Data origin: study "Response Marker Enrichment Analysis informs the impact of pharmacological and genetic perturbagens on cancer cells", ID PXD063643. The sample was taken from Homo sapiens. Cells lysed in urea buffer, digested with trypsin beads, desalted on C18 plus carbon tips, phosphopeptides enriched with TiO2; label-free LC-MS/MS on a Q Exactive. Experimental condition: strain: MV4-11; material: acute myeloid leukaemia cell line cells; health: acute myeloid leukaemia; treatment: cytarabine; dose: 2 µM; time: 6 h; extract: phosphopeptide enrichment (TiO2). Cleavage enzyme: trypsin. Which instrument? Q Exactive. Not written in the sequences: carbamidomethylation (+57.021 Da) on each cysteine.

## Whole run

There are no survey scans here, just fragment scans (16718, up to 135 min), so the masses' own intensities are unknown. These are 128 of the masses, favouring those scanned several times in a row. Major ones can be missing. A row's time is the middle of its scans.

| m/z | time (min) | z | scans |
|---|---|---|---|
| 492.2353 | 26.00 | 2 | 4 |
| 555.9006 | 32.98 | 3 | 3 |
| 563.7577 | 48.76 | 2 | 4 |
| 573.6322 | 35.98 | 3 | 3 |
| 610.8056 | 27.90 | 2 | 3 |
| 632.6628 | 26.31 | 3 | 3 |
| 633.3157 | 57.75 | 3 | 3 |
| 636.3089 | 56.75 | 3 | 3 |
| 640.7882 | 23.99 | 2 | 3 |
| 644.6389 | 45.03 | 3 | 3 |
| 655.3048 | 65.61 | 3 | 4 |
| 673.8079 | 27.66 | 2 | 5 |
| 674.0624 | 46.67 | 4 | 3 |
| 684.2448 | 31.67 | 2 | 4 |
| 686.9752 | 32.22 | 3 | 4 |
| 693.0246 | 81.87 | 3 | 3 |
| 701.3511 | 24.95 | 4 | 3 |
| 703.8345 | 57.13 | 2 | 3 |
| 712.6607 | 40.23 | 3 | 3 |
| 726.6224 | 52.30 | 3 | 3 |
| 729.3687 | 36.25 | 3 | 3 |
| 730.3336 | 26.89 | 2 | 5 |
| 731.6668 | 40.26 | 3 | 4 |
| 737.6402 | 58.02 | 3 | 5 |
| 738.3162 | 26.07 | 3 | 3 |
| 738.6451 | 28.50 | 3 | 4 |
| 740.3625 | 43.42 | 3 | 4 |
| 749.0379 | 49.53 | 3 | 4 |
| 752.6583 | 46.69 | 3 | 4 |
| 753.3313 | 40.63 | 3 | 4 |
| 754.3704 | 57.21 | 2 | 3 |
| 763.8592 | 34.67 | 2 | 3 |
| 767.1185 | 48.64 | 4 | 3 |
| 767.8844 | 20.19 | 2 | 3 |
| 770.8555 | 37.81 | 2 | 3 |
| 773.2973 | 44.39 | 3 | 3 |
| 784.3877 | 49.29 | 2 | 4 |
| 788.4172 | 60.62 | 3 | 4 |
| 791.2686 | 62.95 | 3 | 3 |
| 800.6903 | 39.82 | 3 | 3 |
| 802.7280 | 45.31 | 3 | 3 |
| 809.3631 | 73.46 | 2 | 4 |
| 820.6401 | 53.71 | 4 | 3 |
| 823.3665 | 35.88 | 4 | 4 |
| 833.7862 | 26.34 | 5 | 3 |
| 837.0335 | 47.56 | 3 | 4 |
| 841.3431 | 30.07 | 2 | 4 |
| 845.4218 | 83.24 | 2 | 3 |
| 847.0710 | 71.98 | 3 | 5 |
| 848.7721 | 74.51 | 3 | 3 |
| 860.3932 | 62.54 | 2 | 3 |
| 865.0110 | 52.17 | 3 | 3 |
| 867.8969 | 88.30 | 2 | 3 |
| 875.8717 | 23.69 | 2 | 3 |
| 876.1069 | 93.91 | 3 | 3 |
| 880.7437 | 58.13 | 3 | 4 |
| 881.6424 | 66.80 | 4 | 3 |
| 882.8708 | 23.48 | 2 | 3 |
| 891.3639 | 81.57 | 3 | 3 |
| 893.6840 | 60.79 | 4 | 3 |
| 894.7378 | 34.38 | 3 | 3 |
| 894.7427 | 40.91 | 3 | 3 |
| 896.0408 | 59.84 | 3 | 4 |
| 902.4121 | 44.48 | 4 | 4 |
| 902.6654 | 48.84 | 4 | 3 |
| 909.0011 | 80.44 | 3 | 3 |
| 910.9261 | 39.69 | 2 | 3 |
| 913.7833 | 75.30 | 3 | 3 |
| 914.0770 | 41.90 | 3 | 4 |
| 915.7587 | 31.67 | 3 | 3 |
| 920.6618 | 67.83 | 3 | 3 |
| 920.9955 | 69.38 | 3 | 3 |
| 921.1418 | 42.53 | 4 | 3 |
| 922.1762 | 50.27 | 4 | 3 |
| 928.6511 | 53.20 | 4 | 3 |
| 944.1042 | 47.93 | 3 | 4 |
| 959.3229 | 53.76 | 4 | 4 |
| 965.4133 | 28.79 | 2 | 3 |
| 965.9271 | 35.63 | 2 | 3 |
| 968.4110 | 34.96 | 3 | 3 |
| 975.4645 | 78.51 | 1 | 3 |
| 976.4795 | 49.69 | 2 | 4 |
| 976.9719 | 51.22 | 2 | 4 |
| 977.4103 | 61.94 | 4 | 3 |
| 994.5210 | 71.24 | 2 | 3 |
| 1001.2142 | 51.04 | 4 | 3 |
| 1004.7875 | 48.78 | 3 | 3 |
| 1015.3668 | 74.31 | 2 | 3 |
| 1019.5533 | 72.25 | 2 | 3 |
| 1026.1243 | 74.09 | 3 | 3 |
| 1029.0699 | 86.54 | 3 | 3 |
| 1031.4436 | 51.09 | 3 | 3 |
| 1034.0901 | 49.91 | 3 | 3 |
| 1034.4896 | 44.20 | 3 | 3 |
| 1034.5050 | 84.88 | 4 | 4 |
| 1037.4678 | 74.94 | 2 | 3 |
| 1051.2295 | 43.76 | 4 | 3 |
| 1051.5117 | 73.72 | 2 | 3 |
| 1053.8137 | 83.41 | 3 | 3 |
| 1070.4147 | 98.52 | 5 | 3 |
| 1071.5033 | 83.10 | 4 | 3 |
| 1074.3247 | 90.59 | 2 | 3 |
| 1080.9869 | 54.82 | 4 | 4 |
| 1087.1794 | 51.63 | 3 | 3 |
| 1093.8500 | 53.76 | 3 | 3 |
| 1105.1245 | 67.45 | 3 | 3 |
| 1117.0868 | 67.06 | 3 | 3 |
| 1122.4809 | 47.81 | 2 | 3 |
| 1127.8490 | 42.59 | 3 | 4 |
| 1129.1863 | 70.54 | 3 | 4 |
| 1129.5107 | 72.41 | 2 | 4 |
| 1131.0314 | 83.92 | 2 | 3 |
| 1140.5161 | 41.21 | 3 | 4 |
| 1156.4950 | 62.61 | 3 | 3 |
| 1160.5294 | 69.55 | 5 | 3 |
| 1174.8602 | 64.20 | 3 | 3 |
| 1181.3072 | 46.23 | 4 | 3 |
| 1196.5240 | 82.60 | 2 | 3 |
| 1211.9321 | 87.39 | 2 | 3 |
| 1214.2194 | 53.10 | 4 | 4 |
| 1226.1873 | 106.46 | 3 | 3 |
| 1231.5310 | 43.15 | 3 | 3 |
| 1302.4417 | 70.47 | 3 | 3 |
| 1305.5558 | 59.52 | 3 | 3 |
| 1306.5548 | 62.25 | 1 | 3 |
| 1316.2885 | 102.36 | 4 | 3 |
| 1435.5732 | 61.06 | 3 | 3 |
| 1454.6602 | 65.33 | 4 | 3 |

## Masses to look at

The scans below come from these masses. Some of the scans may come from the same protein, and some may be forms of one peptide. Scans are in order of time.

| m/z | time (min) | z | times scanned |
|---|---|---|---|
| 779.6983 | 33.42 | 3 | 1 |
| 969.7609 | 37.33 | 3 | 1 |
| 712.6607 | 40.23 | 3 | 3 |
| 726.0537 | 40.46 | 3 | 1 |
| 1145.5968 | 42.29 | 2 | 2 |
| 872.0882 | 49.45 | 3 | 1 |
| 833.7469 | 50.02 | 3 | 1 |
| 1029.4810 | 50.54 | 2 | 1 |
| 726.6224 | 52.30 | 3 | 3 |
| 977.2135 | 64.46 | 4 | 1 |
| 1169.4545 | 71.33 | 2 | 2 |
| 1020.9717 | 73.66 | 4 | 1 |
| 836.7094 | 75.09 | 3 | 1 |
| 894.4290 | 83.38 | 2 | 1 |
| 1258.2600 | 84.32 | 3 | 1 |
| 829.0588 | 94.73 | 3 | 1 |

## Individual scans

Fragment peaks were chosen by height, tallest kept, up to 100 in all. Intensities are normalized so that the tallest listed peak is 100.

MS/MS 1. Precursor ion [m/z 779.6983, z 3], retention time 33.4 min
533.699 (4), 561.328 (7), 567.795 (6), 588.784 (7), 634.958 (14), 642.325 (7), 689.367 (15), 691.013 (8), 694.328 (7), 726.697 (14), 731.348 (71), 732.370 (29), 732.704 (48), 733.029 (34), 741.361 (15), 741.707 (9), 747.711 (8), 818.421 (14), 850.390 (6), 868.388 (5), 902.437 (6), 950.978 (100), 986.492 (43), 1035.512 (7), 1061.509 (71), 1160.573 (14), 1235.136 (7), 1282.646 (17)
Peptide: ST[Phospho]PAPKEEEKVNEEQWSLR [toss-up, 50%]; S[Phospho]TPAPKEEEKVNEEQWSLR [toss-up, 40%]
Ion assignments (first sequence):
- 689.37: y5
- 818.42: y6
- 902.44: y14^2
- 950.98: y15^2
- 986.49: y16^2
- 1061.51: y8
- 1160.57: y9

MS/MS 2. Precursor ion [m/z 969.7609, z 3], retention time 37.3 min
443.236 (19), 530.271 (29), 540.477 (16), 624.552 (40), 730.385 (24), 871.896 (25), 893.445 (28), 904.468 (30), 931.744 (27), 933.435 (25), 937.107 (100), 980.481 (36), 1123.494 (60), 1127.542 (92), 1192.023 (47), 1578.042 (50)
Peptide: LNLS[Phospho]HSETNVHDESHFSYSLSPGNR [long shot, 25%]; LNLSHS[Phospho]ETNVHDESHFSYSLSPGNR [long shot, 25%]; LNLSHSETNVHDES[Phospho]HFSYSLSPGNR [long shot, 20%]; LNLSHSET[Phospho]NVHDESHFSYSLSPGNR [long shot, 15%]
Ion assignments (first sequence):
- 443.24: y4
- 530.27: y5
- 730.39: y7
- 893.45: y8
- 937.11: parent-H3PO4^3
- 980.48: y9
- 1123.49: y20-NH3^2
- 1127.54: y10
- 1192.02: y21-NH3^2

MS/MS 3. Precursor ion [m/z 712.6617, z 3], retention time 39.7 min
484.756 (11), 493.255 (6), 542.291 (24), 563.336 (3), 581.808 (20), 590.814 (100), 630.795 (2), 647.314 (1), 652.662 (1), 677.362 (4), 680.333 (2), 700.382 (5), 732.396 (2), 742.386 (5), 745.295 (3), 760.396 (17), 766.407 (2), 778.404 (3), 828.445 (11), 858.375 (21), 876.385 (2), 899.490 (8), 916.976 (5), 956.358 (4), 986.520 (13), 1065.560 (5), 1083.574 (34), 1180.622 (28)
Peptide: T[Phospho]PKDS[Phospho]PGIPPSAGAHQLFR [very likely, 90%]
Ion assignments:
- 484.76: y9-H2O^2
- 542.29: y10^2
- 563.34: y4
- 581.81: y11-H2O^2
- 590.81: y11^2
- 700.38: y5
- 745.30: b7-H3PO4
- 828.45: y7
- 858.38: b8-H3PO4
- 899.49: y8
- 956.36: b8
- 986.52: y9
- 1065.56: y10-H2O
- 1083.57: y10
- 1180.62: y11

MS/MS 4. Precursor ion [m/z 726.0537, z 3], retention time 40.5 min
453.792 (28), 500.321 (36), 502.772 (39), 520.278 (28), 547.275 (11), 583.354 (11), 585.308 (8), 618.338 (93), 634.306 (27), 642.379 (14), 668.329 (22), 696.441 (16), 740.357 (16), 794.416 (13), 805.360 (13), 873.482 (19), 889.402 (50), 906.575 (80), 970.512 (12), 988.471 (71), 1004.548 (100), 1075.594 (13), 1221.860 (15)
Peptide: FTKPQDGDVIAPLIT[Phospho]PQKK [very likely, 90%]
Ion assignments:
- 453.79: y8-H3PO4^2
- 500.32: y4
- 502.77: y8^2
- 583.35: y5-H3PO4
- 585.31: b5-NH3
- 696.44: y6-H3PO4
- 794.42: y6
- 889.40: b8
- 906.58: y8-H3PO4
- 988.47: b9
- 1004.55: y8
- 1075.59: y9

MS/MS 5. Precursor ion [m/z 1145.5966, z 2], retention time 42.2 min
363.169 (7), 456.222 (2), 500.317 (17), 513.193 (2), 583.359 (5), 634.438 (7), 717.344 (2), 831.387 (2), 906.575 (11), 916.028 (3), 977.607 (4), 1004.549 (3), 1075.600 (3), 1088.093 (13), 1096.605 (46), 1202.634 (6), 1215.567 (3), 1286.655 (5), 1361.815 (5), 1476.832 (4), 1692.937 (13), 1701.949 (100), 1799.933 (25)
Compared with scan 4, the neutral mass is about 114.04 Da heavier. The peaks in common include scan 4's y4, y8 and y9.
Peptide: NFTKPQDGDVIAPLIT[Phospho]PQKK [very likely, 90%]
Ion assignments:
- 363.17: b3
- 500.32: y4
- 513.19: internal PQDGD
- 583.36: y5-H3PO4
- 831.39: b7
- 906.58: y8-H3PO4
- 977.61: y9-H3PO4
- 1004.55: y8
- 1075.60: y9
- 1096.61: parent-H3PO4^2
- 1286.66: b12
- 1361.82: y13-H3PO4
- 1476.83: y14-H3PO4
- 1701.95: y16-H3PO4
- 1799.93: y16

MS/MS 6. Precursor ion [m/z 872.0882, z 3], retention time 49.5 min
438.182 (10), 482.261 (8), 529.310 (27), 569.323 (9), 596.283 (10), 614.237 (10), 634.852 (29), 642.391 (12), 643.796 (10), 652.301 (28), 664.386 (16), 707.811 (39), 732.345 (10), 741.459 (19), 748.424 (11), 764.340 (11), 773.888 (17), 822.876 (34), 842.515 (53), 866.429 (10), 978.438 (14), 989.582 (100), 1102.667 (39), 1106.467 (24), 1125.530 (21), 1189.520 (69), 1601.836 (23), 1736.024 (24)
Peptide: KIEEAM[Oxidation]DGSET[Phospho]PQLFTVLPEKR [very likely, 85%]
Ion assignments:
- 482.26: b4-H2O
- 529.31: y4
- 642.39: y5
- 664.39: y11^2
- 707.81: b13-H3PO4^2
- 741.46: y6
- 764.34: b14-H3PO4^2
- 842.52: y7
- 978.44: b17-NH3^2
- 989.58: y8
- 1102.67: y9
- 1106.47: b10
- 1189.52: b11-H3PO4

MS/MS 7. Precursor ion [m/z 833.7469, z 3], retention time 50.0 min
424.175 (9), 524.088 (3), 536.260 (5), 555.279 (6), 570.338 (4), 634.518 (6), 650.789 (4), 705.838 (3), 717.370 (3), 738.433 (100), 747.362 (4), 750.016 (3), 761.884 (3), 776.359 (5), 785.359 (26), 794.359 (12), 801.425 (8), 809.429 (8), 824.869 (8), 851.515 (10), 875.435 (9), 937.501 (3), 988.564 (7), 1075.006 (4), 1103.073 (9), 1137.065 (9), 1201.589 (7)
Peptide: KS[Phospho]PTMEQAVQTASAHLPAPAAVGR selected as M+1 [toss-up, 40%]; KSPTMEQAVQTAS[Phospho]AHLPAPAAVGR selected as M+1 [long shot, 15%]
Ion assignments (first sequence):
- 570.34: y6
- 738.43: y8
- 851.52: y9
- 937.50: y19^2
- 988.56: y10

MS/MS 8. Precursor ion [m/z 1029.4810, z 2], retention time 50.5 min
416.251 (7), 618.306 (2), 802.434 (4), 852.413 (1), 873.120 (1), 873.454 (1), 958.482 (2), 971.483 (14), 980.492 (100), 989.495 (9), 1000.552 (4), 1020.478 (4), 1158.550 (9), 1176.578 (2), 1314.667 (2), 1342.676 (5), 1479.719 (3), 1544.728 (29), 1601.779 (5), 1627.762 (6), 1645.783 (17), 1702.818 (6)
Peptide: TRPGSFQS[Phospho]LSDALSDTPAK [long shot, 25%]; TRPGS[Phospho]FQSLSDALSDTPAK [long shot, 25%]; TRPGSFQSLS[Phospho]DALSDTPAK [long shot, 20%]; T[Phospho]RPGSFQSLSDALSDTPAK [long shot, 15%]
Ion assignments (first sequence):
- 416.25: y4
- 618.31: y6
- 802.43: y8
- 980.49: parent-H3PO4^2
- 1020.48: parent-H2O^2
- 1158.55: b11-H3PO4
- 1314.67: y13-H3PO4
- 1342.68: b13-H3PO4
- 1544.73: b15-H3PO4
- 1645.78: b16-H3PO4
- 1702.82: y17-H3PO4

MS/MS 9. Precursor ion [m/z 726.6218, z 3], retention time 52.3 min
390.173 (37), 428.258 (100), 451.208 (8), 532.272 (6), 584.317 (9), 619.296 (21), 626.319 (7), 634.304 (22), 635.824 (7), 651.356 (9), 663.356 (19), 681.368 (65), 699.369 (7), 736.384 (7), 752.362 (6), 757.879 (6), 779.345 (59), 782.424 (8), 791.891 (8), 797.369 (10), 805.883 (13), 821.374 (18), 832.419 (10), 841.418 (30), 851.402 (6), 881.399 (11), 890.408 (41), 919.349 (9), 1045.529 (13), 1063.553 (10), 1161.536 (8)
Peptide: unidentified

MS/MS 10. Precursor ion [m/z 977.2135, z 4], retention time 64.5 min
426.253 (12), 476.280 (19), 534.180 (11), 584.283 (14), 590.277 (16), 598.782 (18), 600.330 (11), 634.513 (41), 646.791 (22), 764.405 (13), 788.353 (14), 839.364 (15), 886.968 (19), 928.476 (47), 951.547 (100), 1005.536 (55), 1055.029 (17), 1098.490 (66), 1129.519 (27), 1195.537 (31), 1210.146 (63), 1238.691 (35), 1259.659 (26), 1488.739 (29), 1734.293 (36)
Peptide: SDNSDIRPSGS[Phospho]PPPPTLPAS[Phospho]PSNHVSSLPPFIAPPGR [toss-up, 55%]; SDNSDIRPS[Phospho]GSPPPPTLPAS[Phospho]PSNHVSSLPPFIAPPGR [long shot, 20%]
Ion assignments (first sequence):
- 426.25: y4
- 476.28: y9^2
- 646.79: b13-H3PO4^2
- 788.35: b7
- 886.97: y17^2
- 951.55: y9
- 1005.54: y20-H3PO4^2
- 1098.49: b11-H3PO4
- 1195.54: b12-H3PO4
- 1238.69: y12

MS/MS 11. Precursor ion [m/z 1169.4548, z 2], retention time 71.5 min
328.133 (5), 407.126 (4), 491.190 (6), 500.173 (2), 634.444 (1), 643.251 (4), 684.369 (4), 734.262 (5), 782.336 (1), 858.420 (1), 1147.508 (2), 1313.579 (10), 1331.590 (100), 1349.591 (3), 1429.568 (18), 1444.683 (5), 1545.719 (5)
Peptide: DCYT[Phospho]ANWNPLGDS[Phospho]AFYRK [long shot, 25%]; DCY[Phospho]TANWNPLGDS[Phospho]AFYRK [long shot, 15%]; DCYTANWNPLGDS[Phospho]AFY[Phospho]RK [long shot, 15%]
Ion assignments (first sequence):
- 684.37: y5

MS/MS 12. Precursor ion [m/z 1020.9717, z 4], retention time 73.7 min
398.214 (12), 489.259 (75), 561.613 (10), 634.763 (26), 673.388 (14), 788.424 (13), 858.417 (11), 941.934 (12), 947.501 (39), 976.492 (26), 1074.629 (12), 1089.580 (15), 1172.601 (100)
Peptide: FHINWEDNTEKLEDAESSNPNLQS[Phospho]LLSTDALPSASK [long shot, 20%]; FHINWEDNTEKLEDAESS[Phospho]NPNLQSLLSTDALPSASK [long shot, 15%]; FHINWEDNTEKLEDAES[Phospho]SNPNLQSLLSTDALPSASK [long shot, 15%]; FHINWEDNT[Phospho]EKLEDAESSNPNLQSLLSTDALPSASK [long shot, 10%]
Ion assignments (first sequence):
- 398.21: b3
- 489.26: y5
- 634.76: b10-H2O^2
- 673.39: y7
- 788.42: y8
- 976.49: y10
- 1089.58: y11

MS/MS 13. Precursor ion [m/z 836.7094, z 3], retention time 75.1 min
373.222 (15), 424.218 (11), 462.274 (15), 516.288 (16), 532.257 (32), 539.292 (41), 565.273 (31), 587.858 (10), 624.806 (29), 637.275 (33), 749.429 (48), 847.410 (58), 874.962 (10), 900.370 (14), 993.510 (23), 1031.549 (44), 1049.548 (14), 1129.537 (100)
Peptide: CQPGGGPPS[Phospho]PPPGIPGQPLPS[Phospho]PTR [toss-up, 60%]
Ion assignments:
- 373.22: y3
- 462.27: internal PPPGI
- 516.29: y10-H3PO4^2
- 539.29: y5-H3PO4
- 565.27: y10^2
- 637.28: y5
- 749.43: y7-H3PO4
- 847.41: y7
- 1031.55: y10-H3PO4
- 1129.54: y10

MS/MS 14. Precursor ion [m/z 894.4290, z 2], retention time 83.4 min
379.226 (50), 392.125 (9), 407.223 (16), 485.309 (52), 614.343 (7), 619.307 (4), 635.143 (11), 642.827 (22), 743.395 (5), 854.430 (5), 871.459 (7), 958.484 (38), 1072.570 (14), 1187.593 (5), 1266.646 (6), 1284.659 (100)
Peptide: [Gln->pyro-Glu]-QIS[Phospho]LPDLSQEEPQLK [near certain, 99%]
Ion assignments:
- 392.13: b3
- 407.22: b4-H3PO4
- 485.31: y4
- 614.34: y5
- 619.31: b6-H3PO4
- 743.40: y6
- 854.43: y7-NH3
- 871.46: y7
- 958.48: y8
- 1266.65: y11-NH3

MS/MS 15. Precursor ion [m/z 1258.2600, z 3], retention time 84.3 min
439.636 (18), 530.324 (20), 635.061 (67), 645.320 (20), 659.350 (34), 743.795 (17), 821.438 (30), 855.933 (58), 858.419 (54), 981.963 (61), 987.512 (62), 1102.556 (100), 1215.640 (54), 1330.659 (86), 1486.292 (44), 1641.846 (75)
Peptide: FPGDQVVNGAGPELSTGPSPGS[Phospho]PTLDIDQSIEQLNR [toss-up, 55%]
Ion assignments:
- 659.35: y5
- 821.44: y14^2
- 855.93: y15-H3PO4^2
- 981.96: y17^2
- 987.51: y8
- 1102.56: y9
- 1215.64: y10
- 1330.66: y11
- 1641.85: y14

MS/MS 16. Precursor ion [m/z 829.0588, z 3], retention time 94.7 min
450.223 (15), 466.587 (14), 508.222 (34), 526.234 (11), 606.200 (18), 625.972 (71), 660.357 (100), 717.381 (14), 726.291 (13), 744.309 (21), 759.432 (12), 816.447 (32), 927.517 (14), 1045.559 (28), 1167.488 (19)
Peptide: [Gln->pyro-Glu]-QFS[Phospho]PTMSPTLSSITQGVPLDTSK [likely, 65%]; [Gln->pyro-Glu]-QFSPTMS[Phospho]PTLSSITQGVPLDTSK [long shot, 15%]; [Gln->pyro-Glu]-QFSPT[Phospho]MSPTLSSITQGVPLDTSK [long shot, 5%]
Ion assignments (first sequence):
- 450.22: y4
- 526.23: b5-H3PO4
- 606.20: b5-H2O
- 660.36: y6
- 744.31: b7-H3PO4
- 759.43: y7
- 816.45: y8
- 1045.56: y10

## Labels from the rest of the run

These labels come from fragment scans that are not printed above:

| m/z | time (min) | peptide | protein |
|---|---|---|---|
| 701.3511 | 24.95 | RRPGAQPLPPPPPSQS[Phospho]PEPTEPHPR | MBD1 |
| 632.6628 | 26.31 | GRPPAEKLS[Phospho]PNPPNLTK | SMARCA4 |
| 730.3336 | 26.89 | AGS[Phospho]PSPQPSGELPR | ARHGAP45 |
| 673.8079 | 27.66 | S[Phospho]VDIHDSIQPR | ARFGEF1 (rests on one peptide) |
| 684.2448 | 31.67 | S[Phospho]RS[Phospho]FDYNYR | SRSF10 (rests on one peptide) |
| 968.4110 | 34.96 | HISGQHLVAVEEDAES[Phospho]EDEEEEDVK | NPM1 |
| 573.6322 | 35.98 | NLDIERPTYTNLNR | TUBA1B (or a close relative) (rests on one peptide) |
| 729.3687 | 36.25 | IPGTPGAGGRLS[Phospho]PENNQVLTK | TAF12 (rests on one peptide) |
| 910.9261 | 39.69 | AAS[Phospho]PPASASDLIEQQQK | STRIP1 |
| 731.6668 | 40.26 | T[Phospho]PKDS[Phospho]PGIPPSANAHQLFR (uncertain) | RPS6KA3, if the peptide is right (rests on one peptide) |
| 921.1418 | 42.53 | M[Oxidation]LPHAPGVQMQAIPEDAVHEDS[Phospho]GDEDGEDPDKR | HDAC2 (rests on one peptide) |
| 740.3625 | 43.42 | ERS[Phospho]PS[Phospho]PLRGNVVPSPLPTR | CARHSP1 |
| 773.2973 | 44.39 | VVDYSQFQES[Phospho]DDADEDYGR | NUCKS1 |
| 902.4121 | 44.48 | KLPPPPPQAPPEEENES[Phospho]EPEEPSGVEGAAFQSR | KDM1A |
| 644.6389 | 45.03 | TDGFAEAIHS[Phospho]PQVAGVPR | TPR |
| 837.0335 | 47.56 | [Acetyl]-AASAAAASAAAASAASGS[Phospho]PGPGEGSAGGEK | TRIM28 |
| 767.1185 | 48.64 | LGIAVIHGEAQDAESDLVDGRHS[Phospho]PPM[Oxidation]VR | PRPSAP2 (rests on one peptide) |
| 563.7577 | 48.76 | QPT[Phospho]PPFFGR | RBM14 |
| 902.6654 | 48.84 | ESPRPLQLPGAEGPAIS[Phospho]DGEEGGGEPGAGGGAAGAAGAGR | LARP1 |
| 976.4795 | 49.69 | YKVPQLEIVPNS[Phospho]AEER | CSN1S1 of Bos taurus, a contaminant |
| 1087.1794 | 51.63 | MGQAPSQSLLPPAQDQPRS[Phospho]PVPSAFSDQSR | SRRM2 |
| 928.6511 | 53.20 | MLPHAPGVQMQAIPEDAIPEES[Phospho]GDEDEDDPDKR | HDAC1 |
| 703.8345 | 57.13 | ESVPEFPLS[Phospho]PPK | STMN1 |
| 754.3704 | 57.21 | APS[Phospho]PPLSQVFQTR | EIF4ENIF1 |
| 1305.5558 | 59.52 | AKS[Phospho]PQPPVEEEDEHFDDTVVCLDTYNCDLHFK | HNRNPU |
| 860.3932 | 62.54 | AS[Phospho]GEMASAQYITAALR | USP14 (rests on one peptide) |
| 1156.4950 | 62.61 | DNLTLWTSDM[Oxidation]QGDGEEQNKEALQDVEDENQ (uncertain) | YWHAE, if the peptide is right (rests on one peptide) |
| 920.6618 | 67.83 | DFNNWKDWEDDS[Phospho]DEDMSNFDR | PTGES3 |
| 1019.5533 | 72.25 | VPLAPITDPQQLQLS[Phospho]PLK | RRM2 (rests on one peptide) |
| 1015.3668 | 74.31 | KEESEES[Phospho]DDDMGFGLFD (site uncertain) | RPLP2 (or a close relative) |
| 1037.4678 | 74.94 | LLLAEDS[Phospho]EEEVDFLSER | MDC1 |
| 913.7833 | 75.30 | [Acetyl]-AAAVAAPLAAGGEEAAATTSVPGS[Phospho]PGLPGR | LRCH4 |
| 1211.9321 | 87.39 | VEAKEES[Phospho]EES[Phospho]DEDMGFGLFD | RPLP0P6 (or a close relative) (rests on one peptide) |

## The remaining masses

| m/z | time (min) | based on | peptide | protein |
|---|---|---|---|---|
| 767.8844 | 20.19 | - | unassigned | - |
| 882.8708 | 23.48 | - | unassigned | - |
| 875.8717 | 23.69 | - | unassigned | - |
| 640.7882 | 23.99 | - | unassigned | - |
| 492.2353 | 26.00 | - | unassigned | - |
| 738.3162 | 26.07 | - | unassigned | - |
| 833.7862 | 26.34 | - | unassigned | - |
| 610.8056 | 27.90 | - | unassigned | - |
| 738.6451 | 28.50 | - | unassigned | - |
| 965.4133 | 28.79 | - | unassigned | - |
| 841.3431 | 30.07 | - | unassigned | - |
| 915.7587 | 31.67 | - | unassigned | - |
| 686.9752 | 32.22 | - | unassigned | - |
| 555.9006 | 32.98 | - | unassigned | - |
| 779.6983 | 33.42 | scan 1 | ST[Phospho]PAPKEEEKVNEEQWSLR (site uncertain) | UBR5 |
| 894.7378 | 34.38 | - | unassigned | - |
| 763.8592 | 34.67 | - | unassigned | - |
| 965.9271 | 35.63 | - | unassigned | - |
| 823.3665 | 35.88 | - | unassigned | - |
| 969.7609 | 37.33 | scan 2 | LNLS[Phospho]HSETNVHDESHFSYSLSPGNR (site uncertain) | PRAG1 |
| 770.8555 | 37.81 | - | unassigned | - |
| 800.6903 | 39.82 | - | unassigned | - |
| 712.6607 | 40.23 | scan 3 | T[Phospho]PKDS[Phospho]PGIPPSAGAHQLFR | RPS6KA1 |
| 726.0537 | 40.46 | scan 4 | FTKPQDGDVIAPLIT[Phospho]PQKK | SAMHD1 |
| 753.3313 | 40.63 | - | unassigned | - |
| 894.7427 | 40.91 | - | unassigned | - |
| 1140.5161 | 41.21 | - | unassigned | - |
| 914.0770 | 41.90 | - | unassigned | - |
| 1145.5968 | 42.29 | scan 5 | NFTKPQDGDVIAPLIT[Phospho]PQKK | SAMHD1 |
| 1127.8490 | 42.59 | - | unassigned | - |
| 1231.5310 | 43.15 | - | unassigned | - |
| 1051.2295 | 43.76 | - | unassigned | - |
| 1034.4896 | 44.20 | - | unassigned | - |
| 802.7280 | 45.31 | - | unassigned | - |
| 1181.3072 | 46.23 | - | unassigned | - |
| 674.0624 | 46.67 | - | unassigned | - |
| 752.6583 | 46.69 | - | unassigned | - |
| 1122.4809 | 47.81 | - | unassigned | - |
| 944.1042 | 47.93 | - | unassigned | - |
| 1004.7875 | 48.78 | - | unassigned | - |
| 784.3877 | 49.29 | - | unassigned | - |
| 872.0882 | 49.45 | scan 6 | KIEEAM[Oxidation]DGSET[Phospho]PQLFTVLPEKR | SF3B2 |
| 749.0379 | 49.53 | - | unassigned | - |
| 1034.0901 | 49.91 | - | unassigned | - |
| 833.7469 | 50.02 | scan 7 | KS[Phospho]PTMEQAVQTASAHLPAPAAVGR selected as M+1 (only a guess) | LSM14A, if the peptide is right |
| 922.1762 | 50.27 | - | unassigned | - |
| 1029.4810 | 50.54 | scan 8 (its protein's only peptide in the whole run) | TRPGSFQS[Phospho]LSDALSDTPAK (site uncertain) | VIPAS39 (rests on one peptide) |
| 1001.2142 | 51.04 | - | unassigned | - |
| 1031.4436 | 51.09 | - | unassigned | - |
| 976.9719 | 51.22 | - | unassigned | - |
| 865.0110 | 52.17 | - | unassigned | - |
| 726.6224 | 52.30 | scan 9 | unassigned | - |
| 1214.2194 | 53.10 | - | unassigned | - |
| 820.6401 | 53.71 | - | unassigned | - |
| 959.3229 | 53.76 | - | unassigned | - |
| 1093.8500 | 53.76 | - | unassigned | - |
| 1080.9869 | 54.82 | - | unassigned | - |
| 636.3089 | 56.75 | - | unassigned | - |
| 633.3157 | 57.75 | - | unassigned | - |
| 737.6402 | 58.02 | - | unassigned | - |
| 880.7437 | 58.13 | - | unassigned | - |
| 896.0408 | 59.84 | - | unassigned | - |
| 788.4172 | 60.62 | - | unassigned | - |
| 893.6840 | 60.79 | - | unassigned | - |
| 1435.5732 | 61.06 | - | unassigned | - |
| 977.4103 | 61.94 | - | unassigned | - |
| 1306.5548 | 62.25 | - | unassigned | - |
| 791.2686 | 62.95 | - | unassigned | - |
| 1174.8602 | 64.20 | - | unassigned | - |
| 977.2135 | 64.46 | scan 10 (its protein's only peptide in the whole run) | SDNSDIRPSGS[Phospho]PPPPTLPAS[Phospho]PSNHVSSLPPFIAPPGR (uncertain) | KMT2C, if the peptide is right (rests on one peptide) |
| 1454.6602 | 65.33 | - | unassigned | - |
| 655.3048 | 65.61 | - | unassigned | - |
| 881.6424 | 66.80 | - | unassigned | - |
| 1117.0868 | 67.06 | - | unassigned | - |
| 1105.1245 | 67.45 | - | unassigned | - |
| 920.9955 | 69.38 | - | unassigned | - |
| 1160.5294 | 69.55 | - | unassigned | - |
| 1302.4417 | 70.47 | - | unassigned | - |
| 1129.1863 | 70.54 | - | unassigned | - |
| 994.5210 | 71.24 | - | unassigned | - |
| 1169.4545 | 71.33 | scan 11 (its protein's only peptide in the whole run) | DCYT[Phospho]ANWNPLGDS[Phospho]AFYRK (only a guess) | VPS16, if the peptide is right (rests on one peptide) |
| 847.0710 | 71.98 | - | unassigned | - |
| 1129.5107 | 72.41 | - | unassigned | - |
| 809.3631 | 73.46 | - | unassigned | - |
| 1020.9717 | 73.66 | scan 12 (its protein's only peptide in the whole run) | FHINWEDNTEKLEDAESSNPNLQS[Phospho]LLSTDALPSASK (only a guess) | ASF1A, if the peptide is right (rests on one peptide) |
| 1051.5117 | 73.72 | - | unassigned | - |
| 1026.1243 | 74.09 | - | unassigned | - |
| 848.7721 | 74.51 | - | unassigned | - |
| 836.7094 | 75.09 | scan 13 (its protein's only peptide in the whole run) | CQPGGGPPS[Phospho]PPPGIPGQPLPS[Phospho]PTR (uncertain) | SEMA4C, if the peptide is right (rests on one peptide) |
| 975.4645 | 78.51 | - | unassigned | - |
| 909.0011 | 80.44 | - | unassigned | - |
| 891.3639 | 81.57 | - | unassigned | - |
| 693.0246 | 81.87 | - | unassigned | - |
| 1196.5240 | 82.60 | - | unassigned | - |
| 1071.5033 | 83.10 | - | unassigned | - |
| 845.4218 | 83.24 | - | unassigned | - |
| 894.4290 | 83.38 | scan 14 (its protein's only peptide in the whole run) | [Gln->pyro-Glu]-QIS[Phospho]LPDLSQEEPQLK | MTFR1 (rests on one peptide) |
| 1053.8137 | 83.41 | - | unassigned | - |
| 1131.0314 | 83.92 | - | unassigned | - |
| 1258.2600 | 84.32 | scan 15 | FPGDQVVNGAGPELSTGPSPGS[Phospho]PTLDIDQSIEQLNR (uncertain) | TNS3, if the peptide is right |
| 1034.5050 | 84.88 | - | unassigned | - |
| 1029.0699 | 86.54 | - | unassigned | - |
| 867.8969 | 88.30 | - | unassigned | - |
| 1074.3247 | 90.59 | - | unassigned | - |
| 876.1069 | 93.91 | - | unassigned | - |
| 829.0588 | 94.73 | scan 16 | [Gln->pyro-Glu]-QFS[Phospho]PTMSPTLSSITQGVPLDTSK (site uncertain) | CRTC2 |
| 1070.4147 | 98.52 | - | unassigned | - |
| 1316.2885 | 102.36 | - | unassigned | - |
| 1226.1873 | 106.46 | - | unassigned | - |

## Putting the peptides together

- Scans 4 and 5: 2 peptides of Deoxynucleoside triphosphate triphosphohydrolase SAMHD1 (SAMHD1, Q9Y3Z3). These scans cover residues 577-596 of its 626 residues.